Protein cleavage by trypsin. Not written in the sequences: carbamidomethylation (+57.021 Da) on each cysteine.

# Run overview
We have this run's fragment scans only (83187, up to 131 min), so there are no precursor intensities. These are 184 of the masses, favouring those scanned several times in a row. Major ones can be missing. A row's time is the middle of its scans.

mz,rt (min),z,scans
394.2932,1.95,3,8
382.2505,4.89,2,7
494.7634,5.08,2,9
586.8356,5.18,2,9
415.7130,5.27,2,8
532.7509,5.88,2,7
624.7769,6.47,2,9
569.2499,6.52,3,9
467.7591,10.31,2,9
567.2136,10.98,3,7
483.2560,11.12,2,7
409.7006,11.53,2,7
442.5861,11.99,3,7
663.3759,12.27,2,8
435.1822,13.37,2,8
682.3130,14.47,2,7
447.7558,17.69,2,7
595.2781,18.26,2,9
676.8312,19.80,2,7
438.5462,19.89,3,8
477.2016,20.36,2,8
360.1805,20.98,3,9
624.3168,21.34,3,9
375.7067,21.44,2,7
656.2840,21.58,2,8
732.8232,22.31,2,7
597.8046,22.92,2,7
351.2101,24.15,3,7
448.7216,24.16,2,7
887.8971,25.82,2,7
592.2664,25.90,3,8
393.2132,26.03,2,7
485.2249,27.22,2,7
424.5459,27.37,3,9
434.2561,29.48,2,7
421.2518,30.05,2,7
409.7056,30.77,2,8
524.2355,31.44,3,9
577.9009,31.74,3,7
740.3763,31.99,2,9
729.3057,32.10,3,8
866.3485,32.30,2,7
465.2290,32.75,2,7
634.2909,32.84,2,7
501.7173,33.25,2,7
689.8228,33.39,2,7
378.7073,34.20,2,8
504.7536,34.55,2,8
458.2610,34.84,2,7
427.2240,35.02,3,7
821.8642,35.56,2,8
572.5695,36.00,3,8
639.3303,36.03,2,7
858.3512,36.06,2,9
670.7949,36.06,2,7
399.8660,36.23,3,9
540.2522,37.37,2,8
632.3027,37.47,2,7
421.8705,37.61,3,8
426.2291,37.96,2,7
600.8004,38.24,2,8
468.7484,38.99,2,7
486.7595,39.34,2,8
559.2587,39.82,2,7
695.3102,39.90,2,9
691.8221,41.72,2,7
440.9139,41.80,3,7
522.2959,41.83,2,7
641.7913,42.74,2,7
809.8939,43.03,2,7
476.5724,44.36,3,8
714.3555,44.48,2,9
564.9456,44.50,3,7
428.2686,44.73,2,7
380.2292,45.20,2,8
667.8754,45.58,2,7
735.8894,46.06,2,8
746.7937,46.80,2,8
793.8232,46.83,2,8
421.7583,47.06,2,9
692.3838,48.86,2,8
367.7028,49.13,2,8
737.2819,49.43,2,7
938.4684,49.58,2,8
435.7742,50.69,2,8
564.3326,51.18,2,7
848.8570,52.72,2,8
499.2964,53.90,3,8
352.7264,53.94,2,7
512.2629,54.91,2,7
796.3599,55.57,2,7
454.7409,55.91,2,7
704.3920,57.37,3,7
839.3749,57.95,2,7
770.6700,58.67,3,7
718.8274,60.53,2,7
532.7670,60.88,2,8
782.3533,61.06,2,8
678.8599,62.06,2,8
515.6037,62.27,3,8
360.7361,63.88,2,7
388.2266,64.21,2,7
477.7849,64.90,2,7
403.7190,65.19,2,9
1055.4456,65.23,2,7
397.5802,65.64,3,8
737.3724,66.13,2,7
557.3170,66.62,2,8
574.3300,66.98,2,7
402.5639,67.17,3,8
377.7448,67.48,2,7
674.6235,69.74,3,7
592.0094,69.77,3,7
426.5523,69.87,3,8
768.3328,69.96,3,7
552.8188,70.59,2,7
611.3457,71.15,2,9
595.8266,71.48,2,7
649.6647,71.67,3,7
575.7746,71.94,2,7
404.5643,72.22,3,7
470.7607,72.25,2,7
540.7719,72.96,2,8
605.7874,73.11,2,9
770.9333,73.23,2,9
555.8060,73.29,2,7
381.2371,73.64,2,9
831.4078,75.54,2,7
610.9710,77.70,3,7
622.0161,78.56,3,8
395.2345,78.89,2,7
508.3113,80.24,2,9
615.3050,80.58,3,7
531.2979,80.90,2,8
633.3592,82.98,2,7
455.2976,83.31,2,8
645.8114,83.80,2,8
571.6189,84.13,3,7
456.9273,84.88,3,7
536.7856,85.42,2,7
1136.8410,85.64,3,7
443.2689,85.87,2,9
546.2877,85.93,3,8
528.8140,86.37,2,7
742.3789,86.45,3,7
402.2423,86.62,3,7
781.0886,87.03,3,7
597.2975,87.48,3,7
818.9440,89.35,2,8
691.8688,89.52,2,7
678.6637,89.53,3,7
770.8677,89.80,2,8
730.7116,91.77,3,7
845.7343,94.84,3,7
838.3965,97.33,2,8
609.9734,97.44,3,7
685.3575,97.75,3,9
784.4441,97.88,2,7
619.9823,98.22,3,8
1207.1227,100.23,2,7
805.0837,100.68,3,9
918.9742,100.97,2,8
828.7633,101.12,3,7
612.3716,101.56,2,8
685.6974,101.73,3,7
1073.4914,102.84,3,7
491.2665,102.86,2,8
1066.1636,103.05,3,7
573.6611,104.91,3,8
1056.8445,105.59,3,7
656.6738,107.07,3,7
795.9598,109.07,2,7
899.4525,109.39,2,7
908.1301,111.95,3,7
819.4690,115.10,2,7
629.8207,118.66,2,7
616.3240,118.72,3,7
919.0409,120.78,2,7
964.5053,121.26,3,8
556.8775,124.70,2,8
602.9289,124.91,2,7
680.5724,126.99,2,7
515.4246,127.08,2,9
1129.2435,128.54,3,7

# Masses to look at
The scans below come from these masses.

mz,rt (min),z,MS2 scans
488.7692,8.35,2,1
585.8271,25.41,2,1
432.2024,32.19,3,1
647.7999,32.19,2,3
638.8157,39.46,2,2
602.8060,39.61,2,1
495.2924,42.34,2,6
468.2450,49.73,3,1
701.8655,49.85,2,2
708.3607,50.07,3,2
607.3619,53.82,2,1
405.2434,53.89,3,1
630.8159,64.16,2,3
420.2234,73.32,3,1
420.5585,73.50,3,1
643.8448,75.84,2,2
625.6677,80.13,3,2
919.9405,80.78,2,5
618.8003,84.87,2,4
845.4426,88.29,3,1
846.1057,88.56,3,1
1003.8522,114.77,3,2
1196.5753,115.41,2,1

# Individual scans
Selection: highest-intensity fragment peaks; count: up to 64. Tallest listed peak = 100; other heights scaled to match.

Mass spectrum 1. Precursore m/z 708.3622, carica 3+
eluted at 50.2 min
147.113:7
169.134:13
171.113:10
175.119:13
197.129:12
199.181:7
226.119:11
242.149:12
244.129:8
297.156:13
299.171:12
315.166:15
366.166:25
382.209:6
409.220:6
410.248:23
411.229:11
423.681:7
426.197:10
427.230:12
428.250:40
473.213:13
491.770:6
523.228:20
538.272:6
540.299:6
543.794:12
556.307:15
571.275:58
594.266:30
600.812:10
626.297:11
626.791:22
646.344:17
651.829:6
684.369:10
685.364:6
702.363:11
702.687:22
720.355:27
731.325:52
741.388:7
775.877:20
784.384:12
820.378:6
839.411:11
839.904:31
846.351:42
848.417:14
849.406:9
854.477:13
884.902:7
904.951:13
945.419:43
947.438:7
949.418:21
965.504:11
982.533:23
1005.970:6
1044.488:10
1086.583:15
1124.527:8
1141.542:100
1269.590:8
What it could be:
- ADKLQQGLQPVVDHATCSR [firm, 99%]
Peak labels: y1 = 175.119; y4 = 523.228; y5 = 594.266; y6 = 731.325; y6++ = 366.166; y7 = 846.351; y7++ = 423.681; y8 = 945.419; y8++ = 473.213; y9 = 1044.488; y10 = 1141.542; y10++ = 571.275; y11 = 1269.590; y13++ = 720.355; y14++ = 784.384; y15++ = 848.417; y16++ = 904.951; b3 = 315.166; b4 = 428.250; b5 = 556.307; b6 = 684.369; b7 = 741.388; b8 = 854.477; b9 = 982.533; b9++ = 491.770; b10++ = 540.299; y10-NH3 = 1124.527; y11-H2O++ = 626.297; y11-NH3++ = 626.791; y14-NH3++ = 775.877; y15-H2O++ = 839.411; y15-NH3++ = 839.904; b3-H2O = 297.156; b4-NH3 = 411.229; b9-NH3 = 965.504; prec-H2O+++ = 702.363; prec-NH3+++ = 702.687; int. PV-CO = 169.134; int. GL = 171.113; int. PV = 197.129; int. QP = 226.119; int. LQ = 242.149; int. DK = 244.129; int. QGL = 299.171; int. LQQG = 427.230

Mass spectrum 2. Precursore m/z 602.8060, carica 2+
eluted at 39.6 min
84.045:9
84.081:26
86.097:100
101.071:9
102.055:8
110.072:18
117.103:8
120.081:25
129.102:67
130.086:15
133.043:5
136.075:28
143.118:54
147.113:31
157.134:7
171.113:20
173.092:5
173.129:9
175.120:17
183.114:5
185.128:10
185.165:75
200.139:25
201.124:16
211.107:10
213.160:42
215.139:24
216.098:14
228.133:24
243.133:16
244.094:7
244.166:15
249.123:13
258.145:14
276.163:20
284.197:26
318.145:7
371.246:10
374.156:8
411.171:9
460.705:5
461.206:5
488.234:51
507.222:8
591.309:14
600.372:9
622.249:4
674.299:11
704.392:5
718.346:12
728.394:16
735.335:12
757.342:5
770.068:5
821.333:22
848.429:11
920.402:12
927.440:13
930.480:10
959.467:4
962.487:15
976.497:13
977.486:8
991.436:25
What it could be:
- VIAVM[Oxidation]ADPDEK as its M+1 isotope [firm, 99%]
Peak labels: y1 = 147.113; y4 = 488.234; y6 = 674.299; y7 = 821.333; y7++ = 411.171; y8 = 920.402; y8++ = 460.705; y9 = 991.436; b2 = 213.160; b3 = 284.197; y1-H2O = 129.102; y1-NH3 = 130.086; y2-H2O = 258.145; y3-NH3 = 374.156; y9-CH4SO = 927.440; a2 = 185.165; immonium E-H2O = 84.045; immonium K-NH3 = 84.081; immonium L/I = 86.097; immonium E = 102.055; y8++ isotope = 461.206

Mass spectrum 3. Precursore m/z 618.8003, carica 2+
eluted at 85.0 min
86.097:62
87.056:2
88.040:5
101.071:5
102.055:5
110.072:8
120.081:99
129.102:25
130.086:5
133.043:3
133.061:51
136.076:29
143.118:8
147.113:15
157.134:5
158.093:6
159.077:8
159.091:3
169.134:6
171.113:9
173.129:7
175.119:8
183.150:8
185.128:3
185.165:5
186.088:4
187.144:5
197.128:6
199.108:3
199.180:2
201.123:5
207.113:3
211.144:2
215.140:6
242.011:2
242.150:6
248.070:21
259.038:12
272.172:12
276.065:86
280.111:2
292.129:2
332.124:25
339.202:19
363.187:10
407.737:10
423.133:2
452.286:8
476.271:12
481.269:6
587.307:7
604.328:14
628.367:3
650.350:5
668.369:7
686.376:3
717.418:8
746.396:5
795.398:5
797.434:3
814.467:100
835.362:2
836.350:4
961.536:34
What it could be:
- DCFPIQLSEK [firm, 99%]
Peak labels: y1 = 147.113; y3 = 363.187; y4 = 476.271; y5 = 604.328; y6 = 717.418; y7 = 814.467; y7++ = 407.737; y8 = 961.536; y8++ = 481.269; b2 = 276.065; b3 = 423.133; y1-H2O = 129.102; y1-NH3 = 130.086; y5-NH3 = 587.307; y7-NH3 = 797.434; a1 = 88.040; a2 = 248.070; int. LS-CO = 173.129; int. PI-CO = 183.150; int. LS = 201.123; int. PI = 211.144; int. IQ = 242.150; int. PIQ = 339.202; int. PIQL = 452.286; immonium L/I = 86.097; immonium Q = 101.071; immonium E = 102.055; immonium F = 120.081; immonium C(cam) = 133.043

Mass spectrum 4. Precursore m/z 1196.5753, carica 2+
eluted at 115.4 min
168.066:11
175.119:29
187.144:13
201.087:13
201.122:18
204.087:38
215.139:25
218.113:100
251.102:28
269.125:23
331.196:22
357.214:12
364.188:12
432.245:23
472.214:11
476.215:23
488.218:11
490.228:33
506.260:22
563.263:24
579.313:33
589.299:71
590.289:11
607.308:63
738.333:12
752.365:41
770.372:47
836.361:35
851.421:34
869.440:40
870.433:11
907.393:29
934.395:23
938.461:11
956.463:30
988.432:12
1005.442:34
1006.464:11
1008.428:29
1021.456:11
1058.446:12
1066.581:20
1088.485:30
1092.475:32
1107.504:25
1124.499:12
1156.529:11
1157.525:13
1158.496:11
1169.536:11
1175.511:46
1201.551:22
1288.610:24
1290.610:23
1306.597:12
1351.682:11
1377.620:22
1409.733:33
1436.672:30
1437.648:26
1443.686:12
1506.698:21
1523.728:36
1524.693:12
What it could be:
- SYLSGVYVSPDGAFNFANATLAQ [good, 90%]
Peak labels: y2 = 218.113; y3 = 331.196; y4 = 432.245; y14 = 1436.672; y15 = 1523.728; b2 = 251.102; b3 = 364.188; b6 = 607.308; b7 = 770.372; b8 = 869.440; b9 = 956.463; b14 = 1443.686; y2-NH3 = 201.087; y15-NH3 = 1506.698; b5-H2O = 490.228; b6-H2O = 589.299; b7-H2O = 752.365; b8-H2O = 851.421; b9-H2O = 938.461; a6 = 579.313; int. TL-CO = 187.144; int. LS = 201.122; int. TL = 215.139; int. LSGV = 357.214

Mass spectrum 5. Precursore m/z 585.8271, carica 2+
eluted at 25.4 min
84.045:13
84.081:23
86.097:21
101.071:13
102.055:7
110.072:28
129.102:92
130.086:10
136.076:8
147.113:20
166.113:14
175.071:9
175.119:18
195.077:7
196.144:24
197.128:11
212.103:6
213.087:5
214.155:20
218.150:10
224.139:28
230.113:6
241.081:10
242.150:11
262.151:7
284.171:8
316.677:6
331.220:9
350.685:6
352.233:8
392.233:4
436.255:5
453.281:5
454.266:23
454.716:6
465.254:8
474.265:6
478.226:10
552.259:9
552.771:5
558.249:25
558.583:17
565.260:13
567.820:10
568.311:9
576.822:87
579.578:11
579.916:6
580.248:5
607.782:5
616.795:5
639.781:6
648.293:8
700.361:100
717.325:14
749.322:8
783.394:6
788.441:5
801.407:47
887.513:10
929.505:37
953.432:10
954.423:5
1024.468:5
What it could be:
- QLKTPEEVAR [firm, 99%]
Peak labels: y1 = 175.119; y4 = 474.265; y6 = 700.361; y6++ = 350.685; y7 = 801.407; y8 = 929.505; y8++ = 465.254; b2 = 242.150; y7-H2O = 783.394; b2-H2O = 224.139; b3-H2O = 352.233; b4-H2O = 453.281; b4-NH3 = 454.266; a1 = 101.071; a2 = 214.155; prec-H2O++ = 576.822; immonium E-H2O = 84.045; immonium K-NH3 = 84.081; immonium L/I = 86.097; immonium E = 102.055

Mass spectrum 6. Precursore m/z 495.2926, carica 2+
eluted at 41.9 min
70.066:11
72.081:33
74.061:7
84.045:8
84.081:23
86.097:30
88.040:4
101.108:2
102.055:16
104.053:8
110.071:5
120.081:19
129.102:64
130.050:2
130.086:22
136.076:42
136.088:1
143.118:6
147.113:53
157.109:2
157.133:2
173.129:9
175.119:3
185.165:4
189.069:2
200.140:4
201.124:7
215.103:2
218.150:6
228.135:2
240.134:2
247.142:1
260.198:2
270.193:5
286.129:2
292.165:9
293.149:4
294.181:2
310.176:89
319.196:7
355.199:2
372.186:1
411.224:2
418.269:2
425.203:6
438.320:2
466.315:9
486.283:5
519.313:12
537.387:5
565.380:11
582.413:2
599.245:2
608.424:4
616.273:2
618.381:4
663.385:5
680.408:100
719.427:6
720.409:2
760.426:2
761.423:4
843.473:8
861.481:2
What it could be: none found
Some peaks fit a peptide that may have been co-isolated: EKDNFETVTVTAK [z=3] - y1 = 147.113; y2 = 218.150; y3 = 319.196; y4 = 418.269; y5 = 519.313; y6 = 618.381; y7 = 719.427

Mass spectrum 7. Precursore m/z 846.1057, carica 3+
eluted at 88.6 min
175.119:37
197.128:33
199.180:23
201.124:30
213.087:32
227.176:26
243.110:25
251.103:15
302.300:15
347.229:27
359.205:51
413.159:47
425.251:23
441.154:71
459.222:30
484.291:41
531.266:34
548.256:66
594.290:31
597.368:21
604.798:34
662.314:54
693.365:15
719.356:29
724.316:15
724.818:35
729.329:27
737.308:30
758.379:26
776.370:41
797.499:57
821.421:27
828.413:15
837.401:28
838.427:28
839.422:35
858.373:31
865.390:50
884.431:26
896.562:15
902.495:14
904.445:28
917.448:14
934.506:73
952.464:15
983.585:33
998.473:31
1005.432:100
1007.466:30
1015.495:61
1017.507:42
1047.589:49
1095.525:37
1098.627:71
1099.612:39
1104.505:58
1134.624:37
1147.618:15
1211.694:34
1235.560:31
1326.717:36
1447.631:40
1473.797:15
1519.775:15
What it could be:
- MGDHPQAKPVFDLDSVSLLHTVK as its M+2 isotope [firm, 99%]
Peak labels: y3 = 347.229; y4 = 484.291; y5 = 597.368; y7 = 797.499; y8 = 896.562; y9 = 983.585; y10 = 1098.627; y11 = 1211.694; y12 = 1326.717; y13 = 1473.797; y19++ = 1047.589; b4 = 441.154; b7 = 737.308; b8 = 865.390; b10++ = 531.266; b11++ = 604.798; b12++ = 662.314; b14++ = 776.370; b19-NH3++ = 1017.507; a4 = 413.159; a8 = 837.401; prec-H2O+++ = 839.422; int. PQAK = 425.251; int. PVFD = 459.222

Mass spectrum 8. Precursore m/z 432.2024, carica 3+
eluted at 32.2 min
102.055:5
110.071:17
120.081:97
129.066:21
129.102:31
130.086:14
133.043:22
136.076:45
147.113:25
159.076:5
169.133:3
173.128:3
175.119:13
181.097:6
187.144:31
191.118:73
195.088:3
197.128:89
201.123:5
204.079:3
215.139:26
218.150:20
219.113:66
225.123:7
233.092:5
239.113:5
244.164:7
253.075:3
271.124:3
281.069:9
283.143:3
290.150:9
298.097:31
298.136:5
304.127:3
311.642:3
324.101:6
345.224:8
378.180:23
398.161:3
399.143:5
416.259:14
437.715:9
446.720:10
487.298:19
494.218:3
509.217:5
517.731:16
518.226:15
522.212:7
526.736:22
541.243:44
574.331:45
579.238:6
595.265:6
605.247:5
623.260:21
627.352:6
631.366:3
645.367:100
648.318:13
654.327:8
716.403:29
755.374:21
What it could be:
- EICHTLYCAK [firm, 99%]
Peak labels: y1 = 147.113; y2 = 218.150; y3 = 378.180; y4 = 541.243; y4++ = 271.124; y5 = 654.327; y6 = 755.374; y7++ = 446.720; y8++ = 526.736; y1-H2O = 129.102; y1-NH3 = 130.086; y2-NH3 = 201.123; y7-H2O++ = 437.715; y8-H2O++ = 517.731; y8-NH3++ = 518.226; b2-H2O = 225.123; b4-H2O = 522.212; b5-H2O = 623.260; a1 = 102.055; a2 = 215.139; int. CHT = 399.143; immonium H = 110.071; immonium C(cam) = 133.043; immonium Y = 136.076

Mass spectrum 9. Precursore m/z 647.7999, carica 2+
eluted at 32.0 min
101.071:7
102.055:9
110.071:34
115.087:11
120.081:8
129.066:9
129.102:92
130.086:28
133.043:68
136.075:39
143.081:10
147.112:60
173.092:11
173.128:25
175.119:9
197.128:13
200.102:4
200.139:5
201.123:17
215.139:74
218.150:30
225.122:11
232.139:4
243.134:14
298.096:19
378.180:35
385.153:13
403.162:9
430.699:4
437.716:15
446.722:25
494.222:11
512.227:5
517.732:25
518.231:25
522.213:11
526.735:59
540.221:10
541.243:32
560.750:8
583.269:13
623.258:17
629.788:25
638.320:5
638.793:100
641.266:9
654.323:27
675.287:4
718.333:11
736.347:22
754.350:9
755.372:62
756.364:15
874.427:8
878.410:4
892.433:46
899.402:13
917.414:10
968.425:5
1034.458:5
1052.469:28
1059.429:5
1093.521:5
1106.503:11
The same neutral mass as scan 8, in a different charge state and at about the same time. The peaks in common include that scan's y1, y2, y3, y4, y5, y6, y7++ and y8++.
What it could be:
- EICHTLYCAK [firm, 99%]
Peak labels: y1 = 147.112; y2 = 218.150; y3 = 378.180; y4 = 541.243; y5 = 654.323; y6 = 755.372; y7 = 892.433; y7++ = 446.722; y8 = 1052.469; y8++ = 526.735; y9++ = 583.269; b2 = 243.134; b3 = 403.162; b4 = 540.221; b5 = 641.266; b6 = 754.350; b7 = 917.414; y1-H2O = 129.102; y1-NH3 = 130.086; y2-H2O = 200.139; y2-NH3 = 201.123; y7-H2O = 874.427; y7-H2O++ = 437.716; y8-H2O = 1034.458; y8-H2O++ = 517.732; b2-H2O = 225.122; b3-H2O = 385.153; b4-H2O = 522.213; b5-H2O = 623.258; b6-H2O = 736.347; b7-H2O = 899.402; b8-H2O = 1059.429; a1 = 102.055; a2 = 215.139; a4 = 512.227; prec-H2O++ = 638.793; int. CH = 298.096; immonium H = 110.071; immonium C(cam) = 133.043; immonium Y = 136.075; y8-H2O++ isotope = 518.231

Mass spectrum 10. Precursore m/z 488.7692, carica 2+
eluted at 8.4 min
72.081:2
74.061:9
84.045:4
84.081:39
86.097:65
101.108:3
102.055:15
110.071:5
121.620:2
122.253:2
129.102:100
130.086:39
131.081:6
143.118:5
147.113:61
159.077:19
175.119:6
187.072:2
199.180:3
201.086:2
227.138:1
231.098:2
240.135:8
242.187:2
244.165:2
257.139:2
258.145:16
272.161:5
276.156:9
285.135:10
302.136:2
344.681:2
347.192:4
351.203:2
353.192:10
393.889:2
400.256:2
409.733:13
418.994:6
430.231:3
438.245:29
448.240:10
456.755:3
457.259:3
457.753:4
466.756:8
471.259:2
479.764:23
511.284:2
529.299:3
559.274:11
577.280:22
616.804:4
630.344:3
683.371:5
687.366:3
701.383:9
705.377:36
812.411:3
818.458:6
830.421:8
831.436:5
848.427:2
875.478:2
What it could be:
- TGIKETAEK [firm, 99%]
Peak labels: y1 = 147.113; y2 = 276.156; y3 = 347.192; y4 = 448.240; y5 = 577.280; y6 = 705.377; y6++ = 353.192; y7 = 818.458; y7++ = 409.733; y8 = 875.478; y8++ = 438.245; b2 = 159.077; b3 = 272.161; b4 = 400.256; b5 = 529.299; b6 = 630.344; b7 = 701.383; b8 = 830.421; y1-H2O = 129.102; y1-NH3 = 130.086; y2-H2O = 258.145; y4-H2O = 430.231; y5-H2O = 559.274; y6-H2O = 687.366; y6-NH3++ = 344.681; b5-H2O = 511.284; b7-H2O = 683.371; b8-H2O = 812.411; a1 = 74.061; a2 = 131.081; a3 = 244.165; prec-H2O++ = 479.764; int. AE = 201.086; int. ET = 231.098; int. IK = 242.187; int. ETA = 302.136; immonium E-H2O = 84.045; immonium K-NH3 = 84.081; immonium L/I = 86.097; immonium K = 101.108; immonium E = 102.055

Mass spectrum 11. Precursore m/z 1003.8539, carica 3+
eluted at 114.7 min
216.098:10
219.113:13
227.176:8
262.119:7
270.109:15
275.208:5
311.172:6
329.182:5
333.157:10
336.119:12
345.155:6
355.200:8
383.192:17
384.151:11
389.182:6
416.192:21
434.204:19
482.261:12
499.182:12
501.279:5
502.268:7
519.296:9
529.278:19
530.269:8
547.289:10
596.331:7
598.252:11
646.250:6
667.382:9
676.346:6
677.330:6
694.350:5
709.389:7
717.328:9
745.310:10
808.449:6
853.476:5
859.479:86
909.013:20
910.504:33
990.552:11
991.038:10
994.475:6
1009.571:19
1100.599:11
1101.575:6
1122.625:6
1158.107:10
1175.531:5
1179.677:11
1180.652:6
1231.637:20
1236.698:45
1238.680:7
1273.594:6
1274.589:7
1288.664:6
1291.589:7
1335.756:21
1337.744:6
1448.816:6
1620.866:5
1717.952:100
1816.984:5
What it could be: no confident match

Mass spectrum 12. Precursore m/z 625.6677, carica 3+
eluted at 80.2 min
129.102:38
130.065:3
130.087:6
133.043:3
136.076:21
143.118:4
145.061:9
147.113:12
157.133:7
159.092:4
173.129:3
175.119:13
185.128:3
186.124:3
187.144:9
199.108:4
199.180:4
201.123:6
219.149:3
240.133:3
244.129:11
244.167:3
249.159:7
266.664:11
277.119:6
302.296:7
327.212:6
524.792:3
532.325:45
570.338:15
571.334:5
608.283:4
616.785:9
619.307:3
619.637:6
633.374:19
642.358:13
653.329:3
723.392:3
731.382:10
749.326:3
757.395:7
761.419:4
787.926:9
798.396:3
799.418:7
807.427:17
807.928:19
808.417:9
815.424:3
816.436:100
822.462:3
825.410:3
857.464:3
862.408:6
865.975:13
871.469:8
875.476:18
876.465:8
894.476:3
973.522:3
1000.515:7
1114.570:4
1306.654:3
What it could be:
- SGVGLRPGFEGGQTPLFR [firm, 99%]
Peak labels: y1 = 175.119; y4 = 532.325; y4++ = 266.664; y5 = 633.374; y6 = 761.419; y8 = 875.476; y12++ = 653.329; y13++ = 731.382; y14++ = 787.926; y15++ = 816.436; y16++ = 865.975; y17++ = 894.476; b2 = 145.061; b3 = 244.129; b6 = 570.338; b9 = 871.469; b10 = 1000.515; b12 = 1114.570; y8-H2O = 857.464; y15-H2O++ = 807.427; y15-NH3++ = 807.928; int. TP = 199.108; int. FE = 277.119; int. GLR = 327.212

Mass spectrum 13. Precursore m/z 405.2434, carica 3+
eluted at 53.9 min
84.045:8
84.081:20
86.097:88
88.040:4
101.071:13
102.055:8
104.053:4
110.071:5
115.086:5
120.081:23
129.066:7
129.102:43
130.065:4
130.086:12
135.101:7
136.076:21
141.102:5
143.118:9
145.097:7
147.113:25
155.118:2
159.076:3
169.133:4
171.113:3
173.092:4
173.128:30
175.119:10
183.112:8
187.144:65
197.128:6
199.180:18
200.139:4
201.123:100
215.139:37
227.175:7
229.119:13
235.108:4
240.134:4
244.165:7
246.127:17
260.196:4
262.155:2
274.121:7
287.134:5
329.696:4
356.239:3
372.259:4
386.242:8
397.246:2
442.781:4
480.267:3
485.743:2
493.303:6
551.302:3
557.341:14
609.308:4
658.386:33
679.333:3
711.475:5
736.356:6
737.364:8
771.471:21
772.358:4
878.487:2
What it could be:
- DLTLITGQKPK [firm, 99%]
Peak labels: y1 = 147.113; y2 = 244.165; y3 = 372.259; y5 = 557.341; y6 = 658.386; y6++ = 329.696; y7 = 771.471; y7++ = 386.242; y8++ = 442.781; y9++ = 493.303; b2 = 229.119; y1-H2O = 129.102; y1-NH3 = 130.086; a1 = 88.040; a2 = 201.123; int. TG = 159.076; int. LT-CO = 187.144; int. LT-H2O = 197.128; int. LI-CO = 199.180; int. LT = 215.139; int. LI = 227.175; int. TGQ = 287.134; immonium Q-NH3 = 84.045; immonium K-NH3 = 84.081; immonium L/I = 86.097; immonium Q = 101.071

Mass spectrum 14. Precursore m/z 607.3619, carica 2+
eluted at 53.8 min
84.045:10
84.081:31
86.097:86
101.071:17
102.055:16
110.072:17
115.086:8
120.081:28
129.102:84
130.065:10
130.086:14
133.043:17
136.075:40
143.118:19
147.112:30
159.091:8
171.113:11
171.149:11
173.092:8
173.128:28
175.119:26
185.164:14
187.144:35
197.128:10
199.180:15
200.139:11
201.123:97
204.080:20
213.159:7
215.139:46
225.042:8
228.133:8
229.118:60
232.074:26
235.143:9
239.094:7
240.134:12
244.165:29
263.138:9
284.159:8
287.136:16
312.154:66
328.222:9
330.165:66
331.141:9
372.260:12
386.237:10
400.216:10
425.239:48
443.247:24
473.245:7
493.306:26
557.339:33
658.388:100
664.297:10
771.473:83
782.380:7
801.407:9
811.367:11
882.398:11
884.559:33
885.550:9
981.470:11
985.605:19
Same neutral mass as scan 13, in a different charge state and at about the same time. Recurring here: that scan's y1, y2, y3, y5, y6, y7, y7++ and y9++.
What it could be:
- DLTLITGQKPK [firm, 99%]
Peak labels: y1 = 147.112; y2 = 244.165; y3 = 372.260; y5 = 557.339; y6 = 658.388; y7 = 771.473; y7++ = 386.237; y8 = 884.559; y9 = 985.605; y9++ = 493.306; b2 = 229.118; b3 = 330.165; b4 = 443.247; y1-H2O = 129.102; y1-NH3 = 130.086; b3-H2O = 312.154; b4-H2O = 425.239; a2 = 201.123; int. LT-CO = 187.144; int. LT-H2O = 197.128; int. LT = 215.139; int. TGQ = 287.136; int. LTL = 328.222; int. ITGQ = 400.216; immonium Q-NH3 = 84.045; immonium K-NH3 = 84.081; immonium L/I = 86.097; immonium Q = 101.071

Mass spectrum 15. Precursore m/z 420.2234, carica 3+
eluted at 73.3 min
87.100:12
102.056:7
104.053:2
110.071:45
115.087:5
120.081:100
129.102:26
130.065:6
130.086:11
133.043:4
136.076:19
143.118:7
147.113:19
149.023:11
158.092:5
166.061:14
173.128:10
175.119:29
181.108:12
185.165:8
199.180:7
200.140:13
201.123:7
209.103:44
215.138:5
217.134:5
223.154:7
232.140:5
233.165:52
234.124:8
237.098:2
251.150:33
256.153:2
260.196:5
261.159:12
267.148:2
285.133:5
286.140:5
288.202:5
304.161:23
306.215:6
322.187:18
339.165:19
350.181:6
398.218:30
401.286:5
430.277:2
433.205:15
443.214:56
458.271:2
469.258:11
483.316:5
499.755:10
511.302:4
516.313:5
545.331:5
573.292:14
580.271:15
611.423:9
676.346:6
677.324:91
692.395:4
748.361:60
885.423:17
What it could be:
- LFIHAPFEER [firm, 99%]
Peak labels: y1 = 175.119; y2 = 304.161; y3 = 433.205; y4 = 580.271; y5 = 677.324; y5++ = 339.165; y6 = 748.361; y7 = 885.423; y7++ = 443.214; y8++ = 499.755; y9++ = 573.292; b2 = 261.159; b4 = 511.302; b4++ = 256.153; y1-NH3 = 158.092; a2 = 233.165; int. HA-CO = 181.108; int. HA = 209.103; int. IH-CO = 223.154; int. IH = 251.150; int. IHA = 322.187; int. FIH = 398.218; int. FIHA = 469.258; immonium E = 102.056; immonium H = 110.071; immonium F = 120.081

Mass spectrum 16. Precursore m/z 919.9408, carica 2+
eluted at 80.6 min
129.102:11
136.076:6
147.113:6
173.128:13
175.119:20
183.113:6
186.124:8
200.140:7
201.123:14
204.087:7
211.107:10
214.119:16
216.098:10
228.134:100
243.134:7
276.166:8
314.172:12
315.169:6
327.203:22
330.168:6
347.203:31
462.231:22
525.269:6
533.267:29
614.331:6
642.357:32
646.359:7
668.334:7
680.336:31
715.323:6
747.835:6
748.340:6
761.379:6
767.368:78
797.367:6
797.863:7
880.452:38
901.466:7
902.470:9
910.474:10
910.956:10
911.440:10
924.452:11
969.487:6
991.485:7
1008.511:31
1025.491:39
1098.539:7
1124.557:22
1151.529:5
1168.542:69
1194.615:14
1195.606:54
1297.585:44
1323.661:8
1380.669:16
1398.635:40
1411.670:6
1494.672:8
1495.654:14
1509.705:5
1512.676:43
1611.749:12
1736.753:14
What it could be:
- INVNTECQLSFADATR [firm, 99%]
Peak labels: y1 = 175.119; y2 = 276.166; y3 = 347.203; y4 = 462.231; y5 = 533.267; y6 = 680.336; y7 = 767.368; y8 = 880.452; y9 = 1008.511; y10 = 1168.542; y11 = 1297.585; y12 = 1398.635; y13 = 1512.676; y14 = 1611.749; b2 = 228.134; b3 = 327.203; y9-NH3 = 991.485; y13-H2O = 1494.672; y13-NH3 = 1495.654; y13-H2O++ = 747.835; y14-H2O++ = 797.367; y14-NH3++ = 797.863; b2-NH3 = 211.107; b5-NH3 = 525.269; a2 = 200.140; int. LS-CO = 173.128; int. LS-H2O = 183.113; int. NV-CO = 186.124; int. LS = 201.123; int. NV = 214.119; int. NT = 216.098; int. VNT = 315.169; y13-H2O++ isotope = 748.340

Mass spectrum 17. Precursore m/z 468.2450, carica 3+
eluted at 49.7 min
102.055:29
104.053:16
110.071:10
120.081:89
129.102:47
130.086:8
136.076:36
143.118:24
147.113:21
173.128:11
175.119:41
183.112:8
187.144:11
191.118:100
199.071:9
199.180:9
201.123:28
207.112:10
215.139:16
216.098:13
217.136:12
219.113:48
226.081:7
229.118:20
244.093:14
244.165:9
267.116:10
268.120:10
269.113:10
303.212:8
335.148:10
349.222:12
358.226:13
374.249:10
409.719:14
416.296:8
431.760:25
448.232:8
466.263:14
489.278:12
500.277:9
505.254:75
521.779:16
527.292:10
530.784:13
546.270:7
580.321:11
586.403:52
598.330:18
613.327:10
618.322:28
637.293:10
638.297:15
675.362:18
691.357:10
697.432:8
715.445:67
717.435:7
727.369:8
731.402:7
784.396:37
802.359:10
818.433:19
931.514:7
What it could be:
- NEVELSLEDARK [firm, 99%]
Peak labels: y1 = 147.113; y2 = 303.212; y3 = 374.249; y4 = 489.278; y5 = 618.322; y6 = 731.402; y7 = 818.433; y7++ = 409.719; y8 = 931.514; y8++ = 466.263; y9++ = 530.784; y10++ = 580.321; b2 = 244.093; y1-H2O = 129.102; y1-NH3 = 130.086; y9-H2O++ = 521.779; b2-H2O = 226.081; a2 = 216.098; immonium E = 102.055
Apparently also in the isolation window: ARELGAEGIGLCR [z=3] - y1 = 175.119; y2 = 335.148; y3 = 448.232; y4 = 505.254; b5 = 527.292; b6 = 598.330; y6 = 675.362; b7 = 727.369; b8 = 784.396

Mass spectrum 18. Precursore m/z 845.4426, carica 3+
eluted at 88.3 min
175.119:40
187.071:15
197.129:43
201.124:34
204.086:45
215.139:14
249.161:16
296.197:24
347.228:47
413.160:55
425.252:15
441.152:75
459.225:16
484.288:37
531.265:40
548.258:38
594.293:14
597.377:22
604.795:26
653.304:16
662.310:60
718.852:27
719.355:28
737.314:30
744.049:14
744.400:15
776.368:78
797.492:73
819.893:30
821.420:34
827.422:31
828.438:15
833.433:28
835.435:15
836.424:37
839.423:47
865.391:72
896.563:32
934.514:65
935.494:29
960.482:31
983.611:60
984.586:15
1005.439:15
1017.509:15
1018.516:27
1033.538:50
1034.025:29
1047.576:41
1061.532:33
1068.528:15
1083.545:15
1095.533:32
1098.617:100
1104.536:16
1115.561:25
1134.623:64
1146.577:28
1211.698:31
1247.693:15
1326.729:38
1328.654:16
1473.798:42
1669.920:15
What it could be:
- MGDHPQAKPVFDLDSVSLLHTVK [firm, 99%]
Peak labels: y3 = 347.228; y4 = 484.288; y5 = 597.377; y7 = 797.492; y8 = 896.563; y10 = 1098.617; y11 = 1211.698; y12 = 1326.729; y13 = 1473.798; y15 = 1669.920; y19++ = 1047.576; b4 = 441.152; b7 = 737.314; b8 = 865.391; b10 = 1061.532; b10++ = 531.265; b11++ = 604.795; b12++ = 662.310; b13++ = 718.852; b14++ = 776.368; b15++ = 819.893; b12-H2O++ = 653.304; b18-H2O++ = 960.482; b19-NH3++ = 1017.509; a4 = 413.160; prec-H2O+++ = 839.423; int. PV = 197.129; int. SL = 201.124; int. PQAK = 425.252; int. PVFD = 459.225; b13++ isotope = 719.355

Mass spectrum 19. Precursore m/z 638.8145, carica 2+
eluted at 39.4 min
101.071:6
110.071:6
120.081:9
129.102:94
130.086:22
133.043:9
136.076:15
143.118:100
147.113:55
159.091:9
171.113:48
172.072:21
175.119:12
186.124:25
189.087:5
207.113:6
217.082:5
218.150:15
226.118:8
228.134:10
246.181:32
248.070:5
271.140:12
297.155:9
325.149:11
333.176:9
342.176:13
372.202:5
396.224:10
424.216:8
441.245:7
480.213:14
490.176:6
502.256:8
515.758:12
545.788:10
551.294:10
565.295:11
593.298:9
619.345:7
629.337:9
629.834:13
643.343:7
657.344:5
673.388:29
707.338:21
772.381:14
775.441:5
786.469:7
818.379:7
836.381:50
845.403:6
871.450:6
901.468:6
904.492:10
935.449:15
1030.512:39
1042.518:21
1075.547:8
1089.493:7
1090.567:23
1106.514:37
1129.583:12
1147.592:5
What it could be:
- AVGNVENIM[Oxidation]DAK [firm, 99%]
Peak labels: y1 = 147.113; y2 = 218.150; y3 = 333.176; y4 = 480.213; y5 = 593.298; y6 = 707.338; y7 = 836.381; y8 = 935.449; y10 = 1106.514; b2 = 171.113; b3 = 228.134; b4 = 342.176; b5 = 441.245; y1-H2O = 129.102; y1-NH3 = 130.086; y6-CH4SO = 643.343; y7-CH4SO = 772.381; y8-CH4SO = 871.450; y10-CH4SO = 1042.518; y10-NH3 = 1089.493; b4-NH3 = 325.149; b5-NH3 = 424.216; a2 = 143.118; int. GN = 172.072; int. VGN = 271.140
Apparently also in the isolation window: GKWERPFEVK [z=2] - b2 = 186.124; y2 = 246.181; b3 = 372.202; y5 = 619.345; b5 = 657.344; y6 = 775.441; b7 = 901.468; y7 = 904.492; b8 = 1030.512; y8 = 1090.567; b9 = 1129.583

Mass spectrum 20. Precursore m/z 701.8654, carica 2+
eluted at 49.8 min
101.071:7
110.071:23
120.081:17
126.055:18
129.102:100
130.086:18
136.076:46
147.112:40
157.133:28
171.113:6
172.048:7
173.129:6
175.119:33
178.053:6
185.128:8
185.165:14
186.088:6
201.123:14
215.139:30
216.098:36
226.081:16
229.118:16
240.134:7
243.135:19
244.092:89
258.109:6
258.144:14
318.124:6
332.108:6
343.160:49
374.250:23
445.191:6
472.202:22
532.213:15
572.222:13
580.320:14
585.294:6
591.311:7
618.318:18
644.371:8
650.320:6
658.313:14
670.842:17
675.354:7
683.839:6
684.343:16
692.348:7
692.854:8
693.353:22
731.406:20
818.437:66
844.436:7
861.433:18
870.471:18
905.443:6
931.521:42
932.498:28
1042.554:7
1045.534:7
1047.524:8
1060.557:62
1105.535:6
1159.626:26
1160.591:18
The same neutral mass as scan 17, at another charge and at about the same time. The peaks in common include scan 17's b2, y1, y3, y5, y6, y7, y8 and y10++.
What it could be:
- NEVELSLEDARK [firm, 99%]
Peak labels: y1 = 147.112; y3 = 374.250; y5 = 618.318; y6 = 731.406; y7 = 818.437; y8 = 931.521; y9 = 1060.557; y10 = 1159.626; y10++ = 580.320; b2 = 244.092; b3 = 343.160; b4 = 472.202; b5 = 585.294; y1-H2O = 129.102; y1-NH3 = 130.086; y9-H2O = 1042.554; b2-H2O = 226.081; a2 = 216.098; prec-H2O++ = 692.854; prec-NH3++ = 693.353; int. LS-CO = 173.129; int. LS = 201.123; int. EL-CO = 215.139; int. EV = 229.118; int. EL = 243.135; int. SLED = 445.191

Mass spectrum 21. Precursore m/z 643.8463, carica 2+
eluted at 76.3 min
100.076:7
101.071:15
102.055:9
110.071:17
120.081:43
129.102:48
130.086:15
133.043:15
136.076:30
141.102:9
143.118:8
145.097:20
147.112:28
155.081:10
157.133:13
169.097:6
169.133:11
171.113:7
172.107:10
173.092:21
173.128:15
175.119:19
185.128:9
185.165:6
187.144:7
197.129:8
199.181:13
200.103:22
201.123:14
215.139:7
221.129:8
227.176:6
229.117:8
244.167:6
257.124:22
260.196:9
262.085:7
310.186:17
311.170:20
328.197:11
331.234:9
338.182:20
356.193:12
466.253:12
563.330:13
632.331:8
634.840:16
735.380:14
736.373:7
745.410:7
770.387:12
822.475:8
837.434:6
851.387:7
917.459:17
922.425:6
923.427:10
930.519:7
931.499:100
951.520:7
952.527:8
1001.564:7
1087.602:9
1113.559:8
What it could be:
- QAGVPVGDAFIGR [firm, 99%]
Peak labels: y1 = 175.119; y5 = 563.330; y7 = 735.380; y9 = 931.499; y9++ = 466.253; b2 = 200.103; b3 = 257.124; b4 = 356.193; y3-NH3 = 328.197; b4-H2O = 338.182; a1 = 101.071; a2 = 172.107; prec-H2O++ = 634.840; immonium F = 120.081

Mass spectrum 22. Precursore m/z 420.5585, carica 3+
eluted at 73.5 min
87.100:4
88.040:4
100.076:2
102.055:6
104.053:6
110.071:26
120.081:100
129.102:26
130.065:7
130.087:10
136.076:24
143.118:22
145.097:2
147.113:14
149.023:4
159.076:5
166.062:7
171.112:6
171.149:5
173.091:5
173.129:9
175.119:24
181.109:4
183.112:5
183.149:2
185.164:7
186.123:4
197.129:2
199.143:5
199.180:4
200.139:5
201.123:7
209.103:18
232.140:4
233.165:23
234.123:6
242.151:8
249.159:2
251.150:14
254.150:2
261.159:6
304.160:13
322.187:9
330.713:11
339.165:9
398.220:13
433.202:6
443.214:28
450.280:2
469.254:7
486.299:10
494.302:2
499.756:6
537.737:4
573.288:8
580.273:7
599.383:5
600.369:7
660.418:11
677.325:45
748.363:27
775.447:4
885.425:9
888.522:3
What it could be:
- LFIHAPFEER as its M+1 isotope [firm, 99%]
Peak labels: y1 = 175.119; y2 = 304.160; y3 = 433.202; y4 = 580.273; y5 = 677.325; y5++ = 339.165; y6 = 748.363; y7 = 885.425; y7++ = 443.214; y8++ = 499.756; y9++ = 573.288; b2 = 261.159; b8-H2O++ = 469.254; a2 = 233.165; int. HA-CO = 181.109; int. HA = 209.103; int. IH = 251.150; int. IHA = 322.187; int. FIH = 398.220; immonium E = 102.055; immonium H = 110.071; immonium F = 120.081

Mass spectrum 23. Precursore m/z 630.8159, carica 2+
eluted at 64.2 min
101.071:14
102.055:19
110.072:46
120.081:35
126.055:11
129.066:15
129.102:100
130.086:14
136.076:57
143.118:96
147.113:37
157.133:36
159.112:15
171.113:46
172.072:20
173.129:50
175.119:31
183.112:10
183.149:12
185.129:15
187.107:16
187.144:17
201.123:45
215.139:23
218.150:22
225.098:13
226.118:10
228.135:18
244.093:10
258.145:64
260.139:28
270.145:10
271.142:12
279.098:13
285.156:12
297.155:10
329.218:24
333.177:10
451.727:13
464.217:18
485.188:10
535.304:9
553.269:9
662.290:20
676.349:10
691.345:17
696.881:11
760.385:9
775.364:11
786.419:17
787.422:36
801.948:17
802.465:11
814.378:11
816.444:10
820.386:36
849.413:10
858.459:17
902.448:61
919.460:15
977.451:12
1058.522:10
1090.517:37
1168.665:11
Relative to scan 19, the neutral mass is about 16.00 Da lighter. Shared peaks include scan 19's b2, b3, y1, y2 and y3. Moved by the same mass: scan 19's y4 to 464.217, y6 to 691.345, y7 to 820.386, y8 to 919.460, y10 to 1090.517.
What it could be:
- AVGNVENIMDAK [firm, 99%]
Peak labels: y1 = 147.113; y2 = 218.150; y3 = 333.177; y4 = 464.217; y6 = 691.345; y7 = 820.386; y8 = 919.460; y10 = 1090.517; b2 = 171.113; b3 = 228.135; y1-H2O = 129.102; y1-NH3 = 130.086; y2-NH3 = 201.123; a2 = 143.118; int. VGN = 271.142; immonium E = 102.055

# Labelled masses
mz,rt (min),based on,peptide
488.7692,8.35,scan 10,TGIKETAEK
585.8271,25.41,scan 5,QLKTPEEVAR
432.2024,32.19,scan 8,EICHTLYCAK
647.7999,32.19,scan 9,EICHTLYCAK
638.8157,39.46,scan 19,AVGNVENIM[Oxidation]DAK
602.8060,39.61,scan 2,VIAVM[Oxidation]ADPDEK as its M+1 isotope
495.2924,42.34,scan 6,no label
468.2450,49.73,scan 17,NEVELSLEDARK
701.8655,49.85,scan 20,NEVELSLEDARK
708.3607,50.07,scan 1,ADKLQQGLQPVVDHATCSR
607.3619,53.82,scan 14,DLTLITGQKPK
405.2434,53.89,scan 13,DLTLITGQKPK
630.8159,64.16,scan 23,AVGNVENIMDAK
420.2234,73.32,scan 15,LFIHAPFEER
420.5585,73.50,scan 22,LFIHAPFEER as its M+1 isotope
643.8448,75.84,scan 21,QAGVPVGDAFIGR
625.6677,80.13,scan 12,SGVGLRPGFEGGQTPLFR
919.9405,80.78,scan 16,INVNTECQLSFADATR
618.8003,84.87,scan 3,DCFPIQLSEK
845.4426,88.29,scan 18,MGDHPQAKPVFDLDSVSLLHTVK
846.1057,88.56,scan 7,MGDHPQAKPVFDLDSVSLLHTVK as its M+2 isotope
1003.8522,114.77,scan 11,no label
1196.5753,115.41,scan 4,SYLSGVYVSPDGAFNFANATLAQ